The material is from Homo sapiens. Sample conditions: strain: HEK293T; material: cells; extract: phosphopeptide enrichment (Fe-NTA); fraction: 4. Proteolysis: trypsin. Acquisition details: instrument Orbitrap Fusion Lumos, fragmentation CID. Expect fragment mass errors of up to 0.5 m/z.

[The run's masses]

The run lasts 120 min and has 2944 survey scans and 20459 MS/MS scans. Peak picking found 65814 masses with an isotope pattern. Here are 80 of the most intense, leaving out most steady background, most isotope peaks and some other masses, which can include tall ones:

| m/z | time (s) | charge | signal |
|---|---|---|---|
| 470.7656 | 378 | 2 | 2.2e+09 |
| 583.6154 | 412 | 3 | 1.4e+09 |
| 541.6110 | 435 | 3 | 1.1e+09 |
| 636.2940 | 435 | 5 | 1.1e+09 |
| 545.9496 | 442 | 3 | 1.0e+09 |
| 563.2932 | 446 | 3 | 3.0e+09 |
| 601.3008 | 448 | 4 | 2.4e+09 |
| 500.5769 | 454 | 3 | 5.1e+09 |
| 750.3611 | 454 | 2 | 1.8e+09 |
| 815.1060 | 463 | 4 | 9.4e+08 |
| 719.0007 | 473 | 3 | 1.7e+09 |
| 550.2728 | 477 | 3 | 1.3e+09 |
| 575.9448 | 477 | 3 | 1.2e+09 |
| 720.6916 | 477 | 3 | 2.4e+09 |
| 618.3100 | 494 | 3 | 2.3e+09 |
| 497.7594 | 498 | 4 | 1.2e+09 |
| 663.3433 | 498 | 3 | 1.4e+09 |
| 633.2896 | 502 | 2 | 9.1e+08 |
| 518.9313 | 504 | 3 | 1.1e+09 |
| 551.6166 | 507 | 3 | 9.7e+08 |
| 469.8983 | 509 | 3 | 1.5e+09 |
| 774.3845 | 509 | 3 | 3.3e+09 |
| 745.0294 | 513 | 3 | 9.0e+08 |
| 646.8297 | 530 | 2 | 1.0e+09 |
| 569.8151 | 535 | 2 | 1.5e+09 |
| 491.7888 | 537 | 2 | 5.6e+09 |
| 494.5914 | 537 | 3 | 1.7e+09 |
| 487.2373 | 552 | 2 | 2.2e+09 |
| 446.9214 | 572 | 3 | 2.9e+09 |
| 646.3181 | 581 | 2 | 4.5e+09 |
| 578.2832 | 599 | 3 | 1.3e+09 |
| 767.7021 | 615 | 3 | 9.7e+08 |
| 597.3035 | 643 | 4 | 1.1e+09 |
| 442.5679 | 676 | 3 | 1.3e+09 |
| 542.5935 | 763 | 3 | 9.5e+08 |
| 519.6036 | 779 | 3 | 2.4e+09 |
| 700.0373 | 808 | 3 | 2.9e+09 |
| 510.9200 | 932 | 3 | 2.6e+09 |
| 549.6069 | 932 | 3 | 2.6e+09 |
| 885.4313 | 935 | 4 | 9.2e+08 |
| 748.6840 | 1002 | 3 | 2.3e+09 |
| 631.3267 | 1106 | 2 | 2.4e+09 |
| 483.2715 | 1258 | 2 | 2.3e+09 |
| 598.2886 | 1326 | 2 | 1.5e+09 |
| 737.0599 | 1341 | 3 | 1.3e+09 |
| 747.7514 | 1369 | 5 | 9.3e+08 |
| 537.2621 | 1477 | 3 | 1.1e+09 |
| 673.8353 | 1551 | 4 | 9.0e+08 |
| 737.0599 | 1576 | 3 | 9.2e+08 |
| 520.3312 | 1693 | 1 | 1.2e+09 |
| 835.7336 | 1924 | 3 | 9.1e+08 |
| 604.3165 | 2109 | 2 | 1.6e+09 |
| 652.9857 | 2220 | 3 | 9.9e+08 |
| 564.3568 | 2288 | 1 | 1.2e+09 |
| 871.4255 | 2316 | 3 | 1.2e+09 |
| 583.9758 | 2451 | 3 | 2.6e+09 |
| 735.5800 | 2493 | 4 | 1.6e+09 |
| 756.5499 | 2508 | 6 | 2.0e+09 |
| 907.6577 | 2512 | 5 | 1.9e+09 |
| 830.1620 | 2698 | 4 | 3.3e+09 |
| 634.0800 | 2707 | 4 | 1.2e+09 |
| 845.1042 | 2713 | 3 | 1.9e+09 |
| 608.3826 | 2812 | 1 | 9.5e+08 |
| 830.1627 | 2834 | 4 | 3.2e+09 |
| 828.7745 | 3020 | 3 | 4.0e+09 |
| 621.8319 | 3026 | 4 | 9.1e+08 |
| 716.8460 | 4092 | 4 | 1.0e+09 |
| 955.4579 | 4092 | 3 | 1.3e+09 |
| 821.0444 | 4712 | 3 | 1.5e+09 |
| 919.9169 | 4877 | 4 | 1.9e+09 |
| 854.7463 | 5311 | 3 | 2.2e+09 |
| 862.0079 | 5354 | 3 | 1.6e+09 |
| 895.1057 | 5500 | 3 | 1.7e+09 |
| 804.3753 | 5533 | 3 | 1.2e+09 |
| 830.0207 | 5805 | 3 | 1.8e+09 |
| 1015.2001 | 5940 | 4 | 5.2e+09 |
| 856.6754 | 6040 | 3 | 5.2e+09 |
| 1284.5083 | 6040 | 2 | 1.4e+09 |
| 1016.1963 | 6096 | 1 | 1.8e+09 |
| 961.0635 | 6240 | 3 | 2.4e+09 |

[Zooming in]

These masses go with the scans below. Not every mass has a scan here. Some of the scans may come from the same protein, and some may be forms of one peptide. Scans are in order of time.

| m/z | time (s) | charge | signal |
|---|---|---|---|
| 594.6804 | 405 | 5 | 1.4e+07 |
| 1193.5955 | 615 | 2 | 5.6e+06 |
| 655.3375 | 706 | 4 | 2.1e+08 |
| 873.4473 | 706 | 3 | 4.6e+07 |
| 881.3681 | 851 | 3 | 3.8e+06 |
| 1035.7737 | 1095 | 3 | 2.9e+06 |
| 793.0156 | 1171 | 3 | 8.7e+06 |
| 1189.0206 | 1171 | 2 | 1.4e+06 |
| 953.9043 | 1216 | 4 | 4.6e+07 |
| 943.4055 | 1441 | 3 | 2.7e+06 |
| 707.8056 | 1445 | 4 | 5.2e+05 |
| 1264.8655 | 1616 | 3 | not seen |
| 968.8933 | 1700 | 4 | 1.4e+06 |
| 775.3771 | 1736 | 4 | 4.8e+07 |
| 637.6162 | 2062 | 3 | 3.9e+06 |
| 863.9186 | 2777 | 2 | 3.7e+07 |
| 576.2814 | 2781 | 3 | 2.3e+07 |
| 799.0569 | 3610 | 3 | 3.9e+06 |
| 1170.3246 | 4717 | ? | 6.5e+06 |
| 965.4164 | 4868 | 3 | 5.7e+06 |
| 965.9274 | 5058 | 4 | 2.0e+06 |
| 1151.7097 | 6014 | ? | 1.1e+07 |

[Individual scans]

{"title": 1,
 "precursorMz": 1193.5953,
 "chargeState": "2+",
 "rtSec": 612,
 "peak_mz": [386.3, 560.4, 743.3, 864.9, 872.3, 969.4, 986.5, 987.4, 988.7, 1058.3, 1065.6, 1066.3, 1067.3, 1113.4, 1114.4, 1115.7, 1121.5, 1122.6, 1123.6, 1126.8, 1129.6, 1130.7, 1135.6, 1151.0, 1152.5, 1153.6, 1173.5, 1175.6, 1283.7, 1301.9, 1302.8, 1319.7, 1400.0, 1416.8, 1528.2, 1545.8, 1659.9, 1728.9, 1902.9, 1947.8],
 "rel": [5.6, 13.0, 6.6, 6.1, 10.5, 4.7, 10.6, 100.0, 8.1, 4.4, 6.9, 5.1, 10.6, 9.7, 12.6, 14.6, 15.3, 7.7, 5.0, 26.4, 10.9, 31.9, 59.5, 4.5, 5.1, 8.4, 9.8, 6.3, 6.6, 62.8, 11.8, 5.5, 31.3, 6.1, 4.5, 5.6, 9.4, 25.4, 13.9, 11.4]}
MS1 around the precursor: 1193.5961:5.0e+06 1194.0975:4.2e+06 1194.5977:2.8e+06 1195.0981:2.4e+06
Ion assignments: 560.4 y3, 1400.0 y8, 386.3 b1, 743.3 b4, 872.3 b5, 987.4 b6, 1173.5 b8, 1659.9 b10, 986.5 y5-H3PO4, 1115.7 y6-H3PO4, 1301.9 y8-H3PO4, 1416.8 y9-H3PO4, 1545.8 y10-H3PO4, 1902.9 y13-H3PO4, 969.4 b6-H2O, 1728.9 b11-H3PO4, 864.9 b11-H3PO4++, 1302.8 y8-H3PO4 iso1
Candidates, best first:
- [TMT6plex]-RPMEEDGEEK[TMT6plex]S[Phospho]PSK[TMT6plex]	99%
Source protein: Interleukin enhancer-binding factor 3 (ILF3, Q12906)

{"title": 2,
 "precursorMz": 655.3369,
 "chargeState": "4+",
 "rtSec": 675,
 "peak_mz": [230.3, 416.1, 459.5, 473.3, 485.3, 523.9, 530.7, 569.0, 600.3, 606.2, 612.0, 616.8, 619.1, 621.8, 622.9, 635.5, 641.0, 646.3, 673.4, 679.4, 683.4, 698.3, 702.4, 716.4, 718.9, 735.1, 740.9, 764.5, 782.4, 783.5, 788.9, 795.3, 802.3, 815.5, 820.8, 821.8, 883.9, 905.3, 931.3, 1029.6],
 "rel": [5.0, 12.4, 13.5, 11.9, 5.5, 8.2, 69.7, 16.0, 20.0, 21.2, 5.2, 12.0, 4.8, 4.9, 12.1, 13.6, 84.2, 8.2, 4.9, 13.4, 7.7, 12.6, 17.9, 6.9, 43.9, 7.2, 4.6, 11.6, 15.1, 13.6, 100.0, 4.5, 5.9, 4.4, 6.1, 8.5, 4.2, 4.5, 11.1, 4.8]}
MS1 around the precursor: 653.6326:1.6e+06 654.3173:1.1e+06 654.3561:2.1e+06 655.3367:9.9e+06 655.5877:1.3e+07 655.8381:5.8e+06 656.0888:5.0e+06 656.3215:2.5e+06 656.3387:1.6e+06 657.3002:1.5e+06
Ion assignments: 473.3 y2, 459.5 y4++, 523.9 y5++, 616.8 y7++, 530.7 y8+++, 569.0 y9+++, 641.0 y11+++, 679.4 y12+++, 735.1 y13+++, 698.3 b4, 740.9 y14-H3PO4+++, 485.3 b3-H3PO4, 600.3 b4-H3PO4, 931.3 b7-H3PO4, 673.4 b9-H3PO4++, 802.3 b11-H3PO4++, 683.4 b13-H3PO4+++, 416.1 b2 or y3++
Candidates, best first:
- [TMT6plex]-ADS[Phospho]DSEDK[TMT6plex]GEESK[TMT6plex]PK[TMT6plex]	85%
- [TMT6plex]-ADSDS[Phospho]EDK[TMT6plex]GEESK[TMT6plex]PK[TMT6plex]	10%
Source protein: Chromobox protein homolog 1 (CBX1, P83916)

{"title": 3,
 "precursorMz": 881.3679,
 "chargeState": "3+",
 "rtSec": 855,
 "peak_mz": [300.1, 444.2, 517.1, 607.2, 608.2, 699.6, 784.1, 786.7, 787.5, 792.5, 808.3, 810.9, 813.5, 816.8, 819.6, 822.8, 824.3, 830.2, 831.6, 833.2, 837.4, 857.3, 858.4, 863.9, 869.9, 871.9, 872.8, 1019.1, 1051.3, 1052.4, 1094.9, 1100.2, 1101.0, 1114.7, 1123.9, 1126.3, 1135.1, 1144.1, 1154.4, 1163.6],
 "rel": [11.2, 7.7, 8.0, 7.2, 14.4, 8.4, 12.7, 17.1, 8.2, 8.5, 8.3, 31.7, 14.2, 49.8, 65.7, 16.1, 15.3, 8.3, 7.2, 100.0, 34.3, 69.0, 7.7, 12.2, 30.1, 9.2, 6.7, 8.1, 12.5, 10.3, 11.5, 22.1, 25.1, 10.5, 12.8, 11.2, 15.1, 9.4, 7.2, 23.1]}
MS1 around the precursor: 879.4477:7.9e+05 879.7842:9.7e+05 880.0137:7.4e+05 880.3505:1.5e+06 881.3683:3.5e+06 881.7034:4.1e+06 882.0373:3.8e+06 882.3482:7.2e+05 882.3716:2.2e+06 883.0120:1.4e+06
Ion assignments: 300.1 y3, 607.2 y6, 1100.2 b18++, 699.6 b11-H3PO4++, 1094.9 b19-H3PO4++, 1051.3 b18-H3PO4++ or b8
Candidates, best first:
- [TMT6plex]-QGGYSQSNYNS[Phospho]PGSGQNYSGPPS	35%
- [TMT6plex]-QGGYSQS[Phospho]NYNSPGSGQNYSGPPS	5%
Source protein: Interleukin enhancer-binding factor 3 (ILF3, Q12906), if the peptide is right

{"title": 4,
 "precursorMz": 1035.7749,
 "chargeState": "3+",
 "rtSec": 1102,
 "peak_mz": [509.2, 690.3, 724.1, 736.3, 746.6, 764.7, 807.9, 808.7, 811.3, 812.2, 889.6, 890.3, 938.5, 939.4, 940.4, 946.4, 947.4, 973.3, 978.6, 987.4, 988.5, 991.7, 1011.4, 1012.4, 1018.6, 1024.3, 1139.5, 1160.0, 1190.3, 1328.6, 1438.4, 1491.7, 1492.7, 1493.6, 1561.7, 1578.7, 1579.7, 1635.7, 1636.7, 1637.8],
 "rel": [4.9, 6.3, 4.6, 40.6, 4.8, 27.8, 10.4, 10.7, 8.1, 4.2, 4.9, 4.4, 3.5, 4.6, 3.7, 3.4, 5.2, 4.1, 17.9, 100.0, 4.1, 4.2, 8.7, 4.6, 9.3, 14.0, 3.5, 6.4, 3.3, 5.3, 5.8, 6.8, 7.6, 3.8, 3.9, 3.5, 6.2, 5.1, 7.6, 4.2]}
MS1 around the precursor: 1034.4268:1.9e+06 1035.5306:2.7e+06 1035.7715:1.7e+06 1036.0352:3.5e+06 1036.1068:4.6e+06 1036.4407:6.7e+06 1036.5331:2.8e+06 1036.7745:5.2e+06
Ion assignments: 509.2 y5, 811.3 y8, 939.4 y9, 736.3 y14++, 764.7 y15++, 807.9 y16++, 889.6 y17++, 946.4 y18++, 1328.6 b10, 1491.7 b11, 1578.7 b12, 1635.7 b13, 690.3 b4-H3PO4, 1011.4 b7-H2O, 812.2 y8 iso1, 1492.7 b11 iso1
Candidates, best first:
- [TMT6plex]-NYNS[Phospho]PGSGQNYSGPPSSYQSSQGGYGR	85%
- [TMT6plex]-NYNSPGS[Phospho]GQNYSGPPSSYQSSQGGYGR	5%
Source protein: Interleukin enhancer-binding factor 3 (ILF3, Q12906)

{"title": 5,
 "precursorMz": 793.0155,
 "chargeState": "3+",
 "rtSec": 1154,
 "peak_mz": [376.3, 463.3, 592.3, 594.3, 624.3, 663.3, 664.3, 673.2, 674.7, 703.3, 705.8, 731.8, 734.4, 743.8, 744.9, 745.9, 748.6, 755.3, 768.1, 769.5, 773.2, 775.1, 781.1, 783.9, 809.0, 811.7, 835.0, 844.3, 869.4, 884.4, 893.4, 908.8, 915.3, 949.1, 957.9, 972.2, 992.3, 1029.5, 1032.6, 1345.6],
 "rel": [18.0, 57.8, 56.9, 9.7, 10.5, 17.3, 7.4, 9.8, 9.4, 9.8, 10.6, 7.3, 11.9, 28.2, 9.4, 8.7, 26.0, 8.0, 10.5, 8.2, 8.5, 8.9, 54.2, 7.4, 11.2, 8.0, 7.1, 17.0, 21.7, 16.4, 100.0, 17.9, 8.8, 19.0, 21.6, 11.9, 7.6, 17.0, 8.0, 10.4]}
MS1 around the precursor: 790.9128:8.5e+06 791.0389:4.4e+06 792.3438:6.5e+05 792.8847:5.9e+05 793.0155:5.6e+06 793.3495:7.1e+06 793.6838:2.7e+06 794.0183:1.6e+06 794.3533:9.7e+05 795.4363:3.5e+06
Ion assignments: 376.3 y1, 463.3 y2, 592.3 y3, 755.3 y4, 869.4 y5, 1032.6 y6, 674.7 y10++, 703.3 y11++, 731.8 y12++, 809.0 y14++, 594.3 b3, 915.3 b6, 972.2 b7, 1029.5 b8, 1345.6 b12, 673.2 b12++, 811.7 b14++, 893.4 b15++, 957.9 b16++, 663.3 b4-H3PO4, 624.3 b12-H3PO4++, 705.8 b13-H3PO4++, 844.3 b15-H3PO4++, 884.4 b15-H2O++, 908.8 b16-H3PO4++, 992.3 b17-H2O++, 949.1 b16-H2O++ or y16++
Candidates, best first:
- [TMT6plex]-SYNS[Phospho]PGGGGGSDYNYESK[TMT6plex]	98%
Source protein: Interleukin enhancer-binding factor 3 (ILF3, Q12906)

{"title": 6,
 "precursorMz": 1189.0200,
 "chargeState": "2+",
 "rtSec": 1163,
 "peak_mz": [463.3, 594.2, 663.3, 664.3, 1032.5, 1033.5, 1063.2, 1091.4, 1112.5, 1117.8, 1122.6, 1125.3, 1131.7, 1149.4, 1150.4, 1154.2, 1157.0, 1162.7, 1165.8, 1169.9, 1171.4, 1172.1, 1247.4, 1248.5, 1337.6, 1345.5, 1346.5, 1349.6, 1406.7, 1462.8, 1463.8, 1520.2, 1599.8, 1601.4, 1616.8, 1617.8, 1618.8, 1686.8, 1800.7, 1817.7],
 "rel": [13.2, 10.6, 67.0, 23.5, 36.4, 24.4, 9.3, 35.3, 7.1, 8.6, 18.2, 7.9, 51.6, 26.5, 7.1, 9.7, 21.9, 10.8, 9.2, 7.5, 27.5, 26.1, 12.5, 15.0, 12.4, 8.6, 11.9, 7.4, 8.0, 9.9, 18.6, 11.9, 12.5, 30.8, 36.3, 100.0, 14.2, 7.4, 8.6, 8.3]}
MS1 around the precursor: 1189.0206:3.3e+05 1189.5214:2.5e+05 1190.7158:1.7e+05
The same neutral mass as scan 5, in a different charge state and at about the same time. The peaks in common include that scan's b3, b12, y2 and y6.
Ion assignments: 463.3 y2, 1032.5 y6, 1462.8 y12, 1616.8 y14, 594.2 b3, 1345.5 b12, 1599.8 y14-NH3, 663.3 b4-H3PO4, 1125.3 b10-H2O, 1247.4 b12-H3PO4, 664.3 b4-H3PO4 iso1, 1033.5 y6 iso1
Candidates, best first:
- [TMT6plex]-SYNS[Phospho]PGGGGGSDYNYESK[TMT6plex]	75%
- [TMT6plex]-S[Phospho]YNSPGGGGGSDYNYESK[TMT6plex]	10%
Source protein: Interleukin enhancer-binding factor 3 (ILF3, Q12906)

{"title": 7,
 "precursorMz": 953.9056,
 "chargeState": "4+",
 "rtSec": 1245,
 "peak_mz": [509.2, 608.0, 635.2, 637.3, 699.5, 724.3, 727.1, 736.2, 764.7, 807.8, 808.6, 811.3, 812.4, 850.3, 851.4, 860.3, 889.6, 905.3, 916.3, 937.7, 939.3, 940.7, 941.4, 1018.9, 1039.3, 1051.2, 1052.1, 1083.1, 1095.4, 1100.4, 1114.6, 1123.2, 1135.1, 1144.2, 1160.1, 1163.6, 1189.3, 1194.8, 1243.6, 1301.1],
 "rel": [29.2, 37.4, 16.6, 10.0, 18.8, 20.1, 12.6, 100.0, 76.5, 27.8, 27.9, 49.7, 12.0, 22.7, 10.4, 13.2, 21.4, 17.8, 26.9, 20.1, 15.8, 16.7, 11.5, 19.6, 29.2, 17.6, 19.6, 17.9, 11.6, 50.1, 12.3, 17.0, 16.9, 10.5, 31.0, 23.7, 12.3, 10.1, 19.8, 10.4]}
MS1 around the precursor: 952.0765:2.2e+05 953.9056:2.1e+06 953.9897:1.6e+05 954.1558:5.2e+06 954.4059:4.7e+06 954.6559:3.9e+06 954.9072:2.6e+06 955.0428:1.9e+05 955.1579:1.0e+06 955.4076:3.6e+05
Relative to scan 4, this peptide measures about 707.29 Da heavier. Recurring here: scan 4's y5, y8, y9, y14++, y15++, y16++ and y17++.
Ion assignments: 509.2 y5, 637.3 y6, 724.3 y7, 811.3 y8, 939.3 y9, 1189.3 y11, 736.2 y14++, 764.7 y15++, 807.8 y16++, 889.6 y17++, 1039.3 y20++, 635.2 b4, 850.3 b6, 608.0 b9++, 1018.9 b17++, 1100.4 b18++, 1051.2 b18-H3PO4++, 1123.2 b20-H3PO4++, 812.4 y8 iso1, 851.4 b6 iso1
Candidates, best first:
- [TMT6plex]-QGGYSQSNYNS[Phospho]PGSGQNYSGPPSSYQSSQGGYGR	60%
- [TMT6plex]-QGGYSQS[Phospho]NYNSPGSGQNYSGPPSSYQSSQGGYGR	10%
- [TMT6plex]-QGGYSQSNYNSPGS[Phospho]GQNYSGPPSSYQSSQGGYGR	10%
- [TMT6plex]-QGGYS[Phospho]QSNYNSPGSGQNYSGPPSSYQSSQGGYGR	5%
Source protein: Interleukin enhancer-binding factor 3 (ILF3, Q12906)

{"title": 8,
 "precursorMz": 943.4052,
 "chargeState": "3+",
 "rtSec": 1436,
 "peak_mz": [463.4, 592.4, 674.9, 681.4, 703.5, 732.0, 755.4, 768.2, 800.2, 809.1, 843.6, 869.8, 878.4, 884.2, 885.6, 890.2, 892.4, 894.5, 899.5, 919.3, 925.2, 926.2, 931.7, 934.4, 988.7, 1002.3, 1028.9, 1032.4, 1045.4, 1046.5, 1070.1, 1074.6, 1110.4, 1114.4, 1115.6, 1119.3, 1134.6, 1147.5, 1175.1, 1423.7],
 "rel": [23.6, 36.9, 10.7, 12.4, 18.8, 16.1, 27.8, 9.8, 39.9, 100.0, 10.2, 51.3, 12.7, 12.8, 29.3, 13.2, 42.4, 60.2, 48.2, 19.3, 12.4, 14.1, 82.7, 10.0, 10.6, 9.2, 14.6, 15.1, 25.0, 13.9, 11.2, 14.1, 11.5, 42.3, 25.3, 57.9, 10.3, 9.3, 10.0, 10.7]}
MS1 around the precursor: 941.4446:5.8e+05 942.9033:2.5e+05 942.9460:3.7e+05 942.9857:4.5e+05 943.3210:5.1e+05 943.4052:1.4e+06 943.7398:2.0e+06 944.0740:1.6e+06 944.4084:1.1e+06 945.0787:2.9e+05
Against scan 5, this peptide measures about 451.17 Da heavier. Shared peaks include scan 5's y2, y3, y4, y6, y10++ and y14++. Moved by the same mass, divided by the ion's charge: scan 5's b3 to 1045.4 (b7 here), b7 to 1423.7 (b11 here), b15++ to 1119.3 (b19++ here).
Ion assignments: 463.4 y2, 592.4 y3, 755.4 y4, 1032.4 y6, 1147.5 y7, 674.9 y10++, 809.1 y14++, 892.4 y15++, 1074.6 y18++, 1175.1 y20++, 681.4 b4, 768.2 b5, 1045.4 b7, 1423.7 b11, 1119.3 b19++, 843.6 y15-H3PO4++, 1114.4 b8-H3PO4, 890.2 b16-H2O++, 988.7 b18-H3PO4++, 1070.1 b19-H3PO4++, 1134.6 b20-H3PO4++, 703.5 y11++ or b11-H2O++, 732.0 y12++ or b12-H2O++, 931.7 b17-H3PO4++ or b6, 1046.5 b7 iso1, 1115.6 b8-H3PO4 iso1
Candidates, best first:
- [TMT6plex]-SYSNSYNS[Phospho]PGGGGGSDYNYESK[TMT6plex]	95%
Source protein: Interleukin enhancer-binding factor 3 (ILF3, Q12906)

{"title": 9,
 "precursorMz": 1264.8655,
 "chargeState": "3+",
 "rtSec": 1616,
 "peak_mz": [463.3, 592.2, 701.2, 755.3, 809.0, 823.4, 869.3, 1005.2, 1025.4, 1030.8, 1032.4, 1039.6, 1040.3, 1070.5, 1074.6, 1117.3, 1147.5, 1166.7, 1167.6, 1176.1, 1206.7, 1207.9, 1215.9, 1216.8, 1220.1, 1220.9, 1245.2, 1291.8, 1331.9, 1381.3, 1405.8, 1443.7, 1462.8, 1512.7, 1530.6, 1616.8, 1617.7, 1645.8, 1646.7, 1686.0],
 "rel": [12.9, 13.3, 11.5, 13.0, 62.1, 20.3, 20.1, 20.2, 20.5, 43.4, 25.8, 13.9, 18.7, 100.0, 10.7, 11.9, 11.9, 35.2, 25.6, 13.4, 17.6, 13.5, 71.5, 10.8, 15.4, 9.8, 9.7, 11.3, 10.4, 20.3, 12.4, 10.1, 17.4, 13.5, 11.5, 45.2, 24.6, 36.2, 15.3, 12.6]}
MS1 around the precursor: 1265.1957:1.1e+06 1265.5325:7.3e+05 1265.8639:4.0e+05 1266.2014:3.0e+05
Ion assignments: 463.3 y2, 592.2 y3, 755.3 y4, 869.3 y5, 1032.4 y6, 1147.5 y7, 1405.8 y11, 1462.8 y12, 1616.8 y14, 809.0 y14++, 1030.8 y17++, 1074.6 y18++, 701.2 b4, 1443.7 b11, 1530.6 b12, 1005.2 b16++, 1025.4 y18-H3PO4++, 1512.7 b12-H2O, 1039.6 b17-H3PO4++, 1331.9 b25-H3PO4++, 1291.8 y9 or y22-NH3++, 1617.7 y14 iso1
Candidates, best first:
- [TMT6plex]-GYNHGQGSYSYSNSYNS[Phospho]PGGGGGSDYNYESK[TMT6plex] with an M+1 precursor	40%
- [TMT6plex]-GYNHGQGSYSYSNS[Phospho]YNSPGGGGGSDYNYESK[TMT6plex] with an M+1 precursor	25%
- [TMT6plex]-GYNHGQGSYSYSN[Deamidated]SYNS[Phospho]PGGGGGSDYNYESK[TMT6plex]	25%
- [TMT6plex]-GYNHGQGSYSYS[Phospho]NSYNSPGGGGGSDYNYESK[TMT6plex] with an M+1 precursor	5%
Source protein: Interleukin enhancer-binding factor 3 (ILF3, Q12906)

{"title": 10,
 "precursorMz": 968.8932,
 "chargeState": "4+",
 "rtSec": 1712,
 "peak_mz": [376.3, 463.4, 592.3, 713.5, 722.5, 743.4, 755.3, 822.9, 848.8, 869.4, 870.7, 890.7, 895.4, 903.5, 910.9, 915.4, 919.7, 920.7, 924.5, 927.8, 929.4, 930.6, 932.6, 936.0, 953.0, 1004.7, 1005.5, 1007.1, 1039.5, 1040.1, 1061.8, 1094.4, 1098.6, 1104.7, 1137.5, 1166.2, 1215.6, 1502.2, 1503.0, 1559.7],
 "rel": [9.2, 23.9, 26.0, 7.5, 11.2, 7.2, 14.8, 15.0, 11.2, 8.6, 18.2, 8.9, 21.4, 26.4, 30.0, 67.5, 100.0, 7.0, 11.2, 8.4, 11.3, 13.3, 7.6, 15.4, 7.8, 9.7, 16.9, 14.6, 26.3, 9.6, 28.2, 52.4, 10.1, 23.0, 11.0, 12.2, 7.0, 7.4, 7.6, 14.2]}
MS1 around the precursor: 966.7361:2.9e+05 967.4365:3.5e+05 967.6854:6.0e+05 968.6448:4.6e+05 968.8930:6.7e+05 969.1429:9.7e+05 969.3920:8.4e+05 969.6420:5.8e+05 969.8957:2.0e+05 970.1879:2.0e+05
Ion assignments: 376.3 y1, 463.4 y2, 592.3 y3, 755.3 y4, 869.4 y5, 743.4 y11++, 848.8 y14++, 932.6 y15++, 722.5 b11++, 822.9 b13++, 1004.7 b16++, 1502.2 b26++, 1061.8 y17-H2O++, 713.5 b11-H2O++, 1039.5 b17-H3PO4++, 915.4 a7
Candidates, best first:
- [TMT6plex]-GYNHGQGSYSYSNSYNS[Phospho]PGGGGGS[Phospho]DYNYESK[TMT6plex] with an M+1 precursor	50%
- [TMT6plex]-GYNHGQGSYSYSNSYNS[Phospho]PGGGGGSDY[Phospho]NYESK[TMT6plex] with an M+1 precursor	15%
- [TMT6plex]-GYNHGQGSYSYSNS[Phospho]YNSPGGGGGS[Phospho]DYNYESK[TMT6plex] with an M+1 precursor	5%
Source protein: Interleukin enhancer-binding factor 3 (ILF3, Q12906), if the peptide is right

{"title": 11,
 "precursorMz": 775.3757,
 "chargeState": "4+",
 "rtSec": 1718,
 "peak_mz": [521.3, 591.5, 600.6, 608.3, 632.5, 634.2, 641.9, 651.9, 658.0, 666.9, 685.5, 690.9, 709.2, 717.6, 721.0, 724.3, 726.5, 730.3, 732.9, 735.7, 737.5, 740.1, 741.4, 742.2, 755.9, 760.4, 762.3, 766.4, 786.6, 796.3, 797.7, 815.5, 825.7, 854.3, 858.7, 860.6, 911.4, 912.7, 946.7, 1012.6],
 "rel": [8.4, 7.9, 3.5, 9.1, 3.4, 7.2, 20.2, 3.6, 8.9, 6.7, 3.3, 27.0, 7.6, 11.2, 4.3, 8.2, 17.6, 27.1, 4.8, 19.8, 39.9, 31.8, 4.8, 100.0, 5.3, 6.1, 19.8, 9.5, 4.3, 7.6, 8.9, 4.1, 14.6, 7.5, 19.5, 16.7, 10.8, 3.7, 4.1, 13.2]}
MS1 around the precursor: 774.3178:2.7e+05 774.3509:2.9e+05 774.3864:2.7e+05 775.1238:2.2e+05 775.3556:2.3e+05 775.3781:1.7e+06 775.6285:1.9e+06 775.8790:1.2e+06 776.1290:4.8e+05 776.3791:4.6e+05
Ion assignments: 521.3 y5, 608.3 y6, 709.2 y7, 796.3 y8, 911.4 y9, 591.5 b7++, 690.9 b9++, 740.1 b10++, 726.5 y15-H3PO4++, 766.4 y15-H2O++ or b11-H2O++, 860.6 b13-H3PO4++ or y17++
Candidates, best first:
- [TMT6plex]-PAEK[TMT6plex]PAETPVATS[Phospho]PTATDSTSGDSSR	45%
- [TMT6plex]-PAEK[TMT6plex]PAET[Phospho]PVATSPTATDSTSGDSSR	30%
- [TMT6plex]-PAEK[TMT6plex]PAETPVATSPT[Phospho]ATDSTSGDSSR	5%
Source protein: UV excision repair protein RAD23 homolog B (RAD23B, P54727), if the peptide is right

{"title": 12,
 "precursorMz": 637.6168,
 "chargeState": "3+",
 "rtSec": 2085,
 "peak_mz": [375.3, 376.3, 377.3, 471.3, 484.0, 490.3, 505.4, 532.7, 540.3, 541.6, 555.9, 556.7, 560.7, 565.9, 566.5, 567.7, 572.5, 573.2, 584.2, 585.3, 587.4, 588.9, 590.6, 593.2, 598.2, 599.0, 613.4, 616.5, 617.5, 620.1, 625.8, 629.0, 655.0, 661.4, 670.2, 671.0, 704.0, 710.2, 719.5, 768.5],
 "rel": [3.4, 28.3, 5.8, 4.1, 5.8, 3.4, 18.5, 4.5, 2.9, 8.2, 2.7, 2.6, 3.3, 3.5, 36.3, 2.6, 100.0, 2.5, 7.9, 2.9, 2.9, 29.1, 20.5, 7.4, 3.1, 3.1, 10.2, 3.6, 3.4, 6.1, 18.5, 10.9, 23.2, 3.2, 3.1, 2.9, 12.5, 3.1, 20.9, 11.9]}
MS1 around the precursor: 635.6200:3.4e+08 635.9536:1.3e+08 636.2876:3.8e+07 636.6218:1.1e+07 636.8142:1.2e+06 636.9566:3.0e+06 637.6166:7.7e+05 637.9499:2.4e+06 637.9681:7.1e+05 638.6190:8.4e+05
Ion assignments: 376.3 y1, 590.6 y7++, 625.8 y8++, 704.0 y9++, 505.4 b2, 661.4 b3, 572.5 b7++, 541.6 y7-H3PO4++, 655.0 y9-H3PO4++, 587.4 b8-H3PO4++, 719.5 b10-H3PO4++, 768.5 y4 or b10++
Candidates, best first:
- [TMT6plex]-M[Oxidation]QRADS[Phospho]EQPS[Phospho]K[TMT6plex]	95%
Source protein: Deoxynucleoside triphosphate triphosphohydrolase SAMHD1 (SAMHD1, Q9Y3Z3)

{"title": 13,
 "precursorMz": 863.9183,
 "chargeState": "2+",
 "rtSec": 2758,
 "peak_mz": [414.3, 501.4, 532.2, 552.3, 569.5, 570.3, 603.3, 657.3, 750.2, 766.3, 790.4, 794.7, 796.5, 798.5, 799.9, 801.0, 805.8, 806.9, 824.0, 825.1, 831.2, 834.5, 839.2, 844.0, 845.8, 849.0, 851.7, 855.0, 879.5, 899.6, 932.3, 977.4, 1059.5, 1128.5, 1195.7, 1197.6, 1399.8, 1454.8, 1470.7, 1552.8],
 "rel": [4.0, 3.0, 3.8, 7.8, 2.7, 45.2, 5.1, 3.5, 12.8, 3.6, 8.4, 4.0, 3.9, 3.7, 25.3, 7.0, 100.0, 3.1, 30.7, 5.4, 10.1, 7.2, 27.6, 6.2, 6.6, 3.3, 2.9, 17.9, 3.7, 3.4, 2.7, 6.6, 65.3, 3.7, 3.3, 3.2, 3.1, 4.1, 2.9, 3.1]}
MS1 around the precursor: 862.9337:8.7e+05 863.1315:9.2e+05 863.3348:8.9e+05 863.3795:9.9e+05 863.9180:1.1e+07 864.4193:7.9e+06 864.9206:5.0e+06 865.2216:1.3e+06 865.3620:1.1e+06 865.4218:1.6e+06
Ion assignments: 532.2 y5, 603.3 y6, 750.2 y7, 1059.5 y10, 657.3 y12++, 414.3 b2, 501.4 b3, 977.4 b7, 1195.7 b9, 1552.8 b13, 1128.5 y11-H3PO4, 570.3 b4-H3PO4, 766.3 b6-H3PO4, 879.5 b7-H3PO4, 1454.8 b13-H3PO4, 855.0 precursor-H2O++
Candidates, best first:
- [TMT6plex]-PSSS[Phospho]PVIFAGGQDR	98%
Source protein: Poly(rC)-binding protein 2 (PCBP2, Q15366)

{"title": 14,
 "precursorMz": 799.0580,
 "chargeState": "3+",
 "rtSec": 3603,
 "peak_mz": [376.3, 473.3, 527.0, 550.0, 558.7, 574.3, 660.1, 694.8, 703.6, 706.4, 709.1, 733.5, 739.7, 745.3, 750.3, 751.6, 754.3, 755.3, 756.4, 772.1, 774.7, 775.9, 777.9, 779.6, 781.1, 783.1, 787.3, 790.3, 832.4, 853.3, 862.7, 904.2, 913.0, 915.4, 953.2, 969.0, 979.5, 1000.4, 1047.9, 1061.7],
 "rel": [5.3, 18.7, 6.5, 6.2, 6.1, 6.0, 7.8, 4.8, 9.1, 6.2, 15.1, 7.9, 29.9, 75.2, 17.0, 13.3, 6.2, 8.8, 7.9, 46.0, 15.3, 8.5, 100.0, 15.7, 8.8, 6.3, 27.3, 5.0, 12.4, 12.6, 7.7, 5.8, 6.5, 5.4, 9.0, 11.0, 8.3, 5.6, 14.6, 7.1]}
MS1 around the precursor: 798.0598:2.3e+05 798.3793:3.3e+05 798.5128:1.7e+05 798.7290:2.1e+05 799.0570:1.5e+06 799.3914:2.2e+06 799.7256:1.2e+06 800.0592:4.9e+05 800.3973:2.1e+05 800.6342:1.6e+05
Ion assignments: 376.3 y1, 473.3 y2, 574.3 y3, 832.4 y5, 979.5 y6, 558.7 y7++, 772.1 y11++, 1000.4 y15++, 853.3 b5, 709.1 b10++, 706.4 y10-H2O++, 755.3 b5-H3PO4, 660.1 b10-H3PO4++, 733.5 b11-H3PO4++, 913.0 b14-H3PO4++
Candidates, best first:
- [TMT6plex]-S[Phospho]VELDLNQAHM[Oxidation]EETPK[TMT6plex]	99%
Source protein: Maternal embryonic leucine zipper kinase (MELK, Q14680)

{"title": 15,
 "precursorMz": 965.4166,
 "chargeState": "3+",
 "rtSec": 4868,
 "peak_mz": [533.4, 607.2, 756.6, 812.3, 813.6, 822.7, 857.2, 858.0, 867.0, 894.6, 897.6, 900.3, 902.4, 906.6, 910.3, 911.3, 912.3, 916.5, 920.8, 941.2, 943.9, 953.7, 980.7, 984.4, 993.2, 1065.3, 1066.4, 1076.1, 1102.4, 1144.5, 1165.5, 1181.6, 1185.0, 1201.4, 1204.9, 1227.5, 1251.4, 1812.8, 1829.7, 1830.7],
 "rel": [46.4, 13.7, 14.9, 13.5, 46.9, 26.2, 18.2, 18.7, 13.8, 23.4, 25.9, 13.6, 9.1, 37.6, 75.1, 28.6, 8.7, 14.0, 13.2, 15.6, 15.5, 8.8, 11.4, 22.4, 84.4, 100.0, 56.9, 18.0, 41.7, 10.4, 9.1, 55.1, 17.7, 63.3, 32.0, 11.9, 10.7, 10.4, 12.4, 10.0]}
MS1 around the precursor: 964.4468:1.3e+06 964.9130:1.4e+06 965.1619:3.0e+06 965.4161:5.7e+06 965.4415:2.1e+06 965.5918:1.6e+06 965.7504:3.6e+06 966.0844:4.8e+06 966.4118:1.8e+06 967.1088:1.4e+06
Ion assignments: 607.2 y5, 1065.3 y9, 533.4 y9++, 1251.4 y11, 993.2 y18++, 910.3 b6, 822.7 b13++, 1829.7 b15, 943.9 y18-H3PO4++, 1165.5 y21-H2O++, 813.6 b13-H2O++, 857.2 b14-H2O++, 906.6 b15-H2O++, 984.4 y18-NH3++ or y18-H2O++, 1144.5 b19++ or b20-H3PO4++, 911.3 b6 iso1, 1066.4 y9 iso1, 1830.7 b15 iso1
Candidates, best first:
- [TMT6plex]-SMVS[Phospho]PVPS[Phospho]PTGTISVPNSC[Carbamidomethyl]PAS[Phospho]PR	40%
- [TMT6plex]-SMVS[Phospho]PVPSPT[Phospho]GTISVPNSC[Carbamidomethyl]PAS[Phospho]PR	15%
- [TMT6plex]-SMVS[Phospho]PVPSPTGT[Phospho]ISVPNSC[Carbamidomethyl]PAS[Phospho]PR	15%
- [TMT6plex]-SMVS[Phospho]PVPSPTGTIS[Phospho]VPNSC[Carbamidomethyl]PAS[Phospho]PR	5%
Source protein: Forkhead box protein K1 (FOXK1, P85037), if the peptide is right

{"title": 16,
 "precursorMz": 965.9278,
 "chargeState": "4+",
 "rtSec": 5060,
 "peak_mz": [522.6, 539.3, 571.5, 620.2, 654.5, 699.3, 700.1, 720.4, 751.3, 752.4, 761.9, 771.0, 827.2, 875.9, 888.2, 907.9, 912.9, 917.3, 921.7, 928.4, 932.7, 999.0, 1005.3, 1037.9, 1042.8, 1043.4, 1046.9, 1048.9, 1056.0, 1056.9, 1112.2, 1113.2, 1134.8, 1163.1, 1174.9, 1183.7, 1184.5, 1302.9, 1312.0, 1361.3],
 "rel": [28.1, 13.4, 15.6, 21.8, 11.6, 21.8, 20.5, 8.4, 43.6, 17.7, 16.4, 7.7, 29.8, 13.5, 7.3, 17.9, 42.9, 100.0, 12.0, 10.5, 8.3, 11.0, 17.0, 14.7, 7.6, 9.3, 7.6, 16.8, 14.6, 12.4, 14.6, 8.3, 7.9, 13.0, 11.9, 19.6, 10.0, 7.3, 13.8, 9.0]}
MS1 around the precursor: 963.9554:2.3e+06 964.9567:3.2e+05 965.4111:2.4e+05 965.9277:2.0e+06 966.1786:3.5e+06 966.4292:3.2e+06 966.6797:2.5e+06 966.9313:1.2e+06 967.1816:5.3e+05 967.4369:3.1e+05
Ion assignments: 539.3 y2, 654.5 y3, 751.3 y4, 699.3 y10++, 620.2 b3, 720.4 b10++, 1056.0 b17++, 1302.9 y21-H2O++, 1043.4 b7-H3PO4, 1046.9 b17-H2O++, 1183.7 b19-H3PO4++, 1312.0 y21++ or y22-H3PO4++, 752.4 y4 iso1
Candidates, best first:
- [TMT6plex]-C[Carbamidomethyl]DDS[Phospho]PRTPSNTPSAEADWS[Phospho]PGLELHPDYK[TMT6plex]	40%
- [TMT6plex]-C[Carbamidomethyl]DDSPRT[Phospho]PSNTPSAEADWS[Phospho]PGLELHPDYK[TMT6plex]	20%
- [TMT6plex]-C[Carbamidomethyl]DDS[Phospho]PRTPSNT[Phospho]PSAEADWSPGLELHPDYK[TMT6plex]	5%
- [TMT6plex]-C[Carbamidomethyl]DDSPRTPSNT[Phospho]PSAEADWS[Phospho]PGLELHPDYK[TMT6plex]	5%
Source protein: Deoxynucleoside triphosphate triphosphohydrolase SAMHD1 (SAMHD1, Q9Y3Z3), if the peptide is right

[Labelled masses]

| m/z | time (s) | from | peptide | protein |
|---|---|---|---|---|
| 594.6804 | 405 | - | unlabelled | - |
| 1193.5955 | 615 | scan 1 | [TMT6plex]-RPMEEDGEEK[TMT6plex]S[Phospho]PSK[TMT6plex] | ILF3 |
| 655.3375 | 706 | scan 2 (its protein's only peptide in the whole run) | [TMT6plex]-ADS[Phospho]DSEDK[TMT6plex]GEESK[TMT6plex]PK[TMT6plex] (site uncertain) | CBX1 (rests on one peptide) |
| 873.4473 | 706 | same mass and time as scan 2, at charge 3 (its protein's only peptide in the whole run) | [TMT6plex]-ADS[Phospho]DSEDK[TMT6plex]GEESK[TMT6plex]PK[TMT6plex] (site uncertain) | CBX1 (rests on one peptide) |
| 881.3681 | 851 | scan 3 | [TMT6plex]-QGGYSQSNYNS[Phospho]PGSGQNYSGPPS (only a guess) | ILF3, if the peptide is right |
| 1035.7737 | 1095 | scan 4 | [TMT6plex]-NYNS[Phospho]PGSGQNYSGPPSSYQSSQGGYGR (site uncertain) | ILF3 |
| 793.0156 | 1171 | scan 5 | [TMT6plex]-SYNS[Phospho]PGGGGGSDYNYESK[TMT6plex] | ILF3 |
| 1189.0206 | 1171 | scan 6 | [TMT6plex]-SYNS[Phospho]PGGGGGSDYNYESK[TMT6plex] (site uncertain) | ILF3 |
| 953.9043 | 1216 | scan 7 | [TMT6plex]-QGGYSQSNYNS[Phospho]PGSGQNYSGPPSSYQSSQGGYGR (site uncertain) | ILF3 |
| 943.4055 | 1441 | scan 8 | [TMT6plex]-SYSNSYNS[Phospho]PGGGGGSDYNYESK[TMT6plex] | ILF3 |
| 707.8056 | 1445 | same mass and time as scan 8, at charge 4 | [TMT6plex]-SYSNSYNS[Phospho]PGGGGGSDYNYESK[TMT6plex] | ILF3 |
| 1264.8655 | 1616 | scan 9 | [TMT6plex]-GYNHGQGSYSYSNSYNS[Phospho]PGGGGGSDYNYESK[TMT6plex] with an M+1 precursor (modification uncertain) | ILF3 |
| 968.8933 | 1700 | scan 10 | [TMT6plex]-GYNHGQGSYSYSNSYNS[Phospho]PGGGGGS[Phospho]DYNYESK[TMT6plex] with an M+1 precursor (uncertain) | ILF3, if the peptide is right |
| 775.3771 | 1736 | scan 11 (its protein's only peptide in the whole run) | [TMT6plex]-PAEK[TMT6plex]PAETPVATS[Phospho]PTATDSTSGDSSR (only a guess) | RAD23B, if the peptide is right (rests on one peptide) |
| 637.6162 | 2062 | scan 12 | [TMT6plex]-M[Oxidation]QRADS[Phospho]EQPS[Phospho]K[TMT6plex] | SAMHD1 |
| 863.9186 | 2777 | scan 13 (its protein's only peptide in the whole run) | [TMT6plex]-PSSS[Phospho]PVIFAGGQDR | PCBP2 (rests on one peptide) |
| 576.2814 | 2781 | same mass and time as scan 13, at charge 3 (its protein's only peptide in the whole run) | [TMT6plex]-PSSS[Phospho]PVIFAGGQDR | PCBP2 (rests on one peptide) |
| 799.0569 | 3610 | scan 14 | [TMT6plex]-S[Phospho]VELDLNQAHM[Oxidation]EETPK[TMT6plex] | MELK |
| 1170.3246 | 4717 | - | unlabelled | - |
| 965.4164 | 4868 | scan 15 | [TMT6plex]-SMVS[Phospho]PVPS[Phospho]PTGTISVPNSC[Carbamidomethyl]PAS[Phospho]PR (only a guess) | FOXK1, if the peptide is right |
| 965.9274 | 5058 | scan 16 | [TMT6plex]-C[Carbamidomethyl]DDS[Phospho]PRTPSNTPSAEADWS[Phospho]PGLELHPDYK[TMT6plex] (only a guess) | SAMHD1, if the peptide is right |
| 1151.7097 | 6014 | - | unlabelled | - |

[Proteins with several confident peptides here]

- Scans 1, 4, 5, 6, 7, 8 and 9: 6 peptides of Interleukin enhancer-binding factor 3 (ILF3, Q12906). These scans cover residues 372-385, 776-806 and 850-883 of its 894 residues. Scans 3 and 10 may belong here too.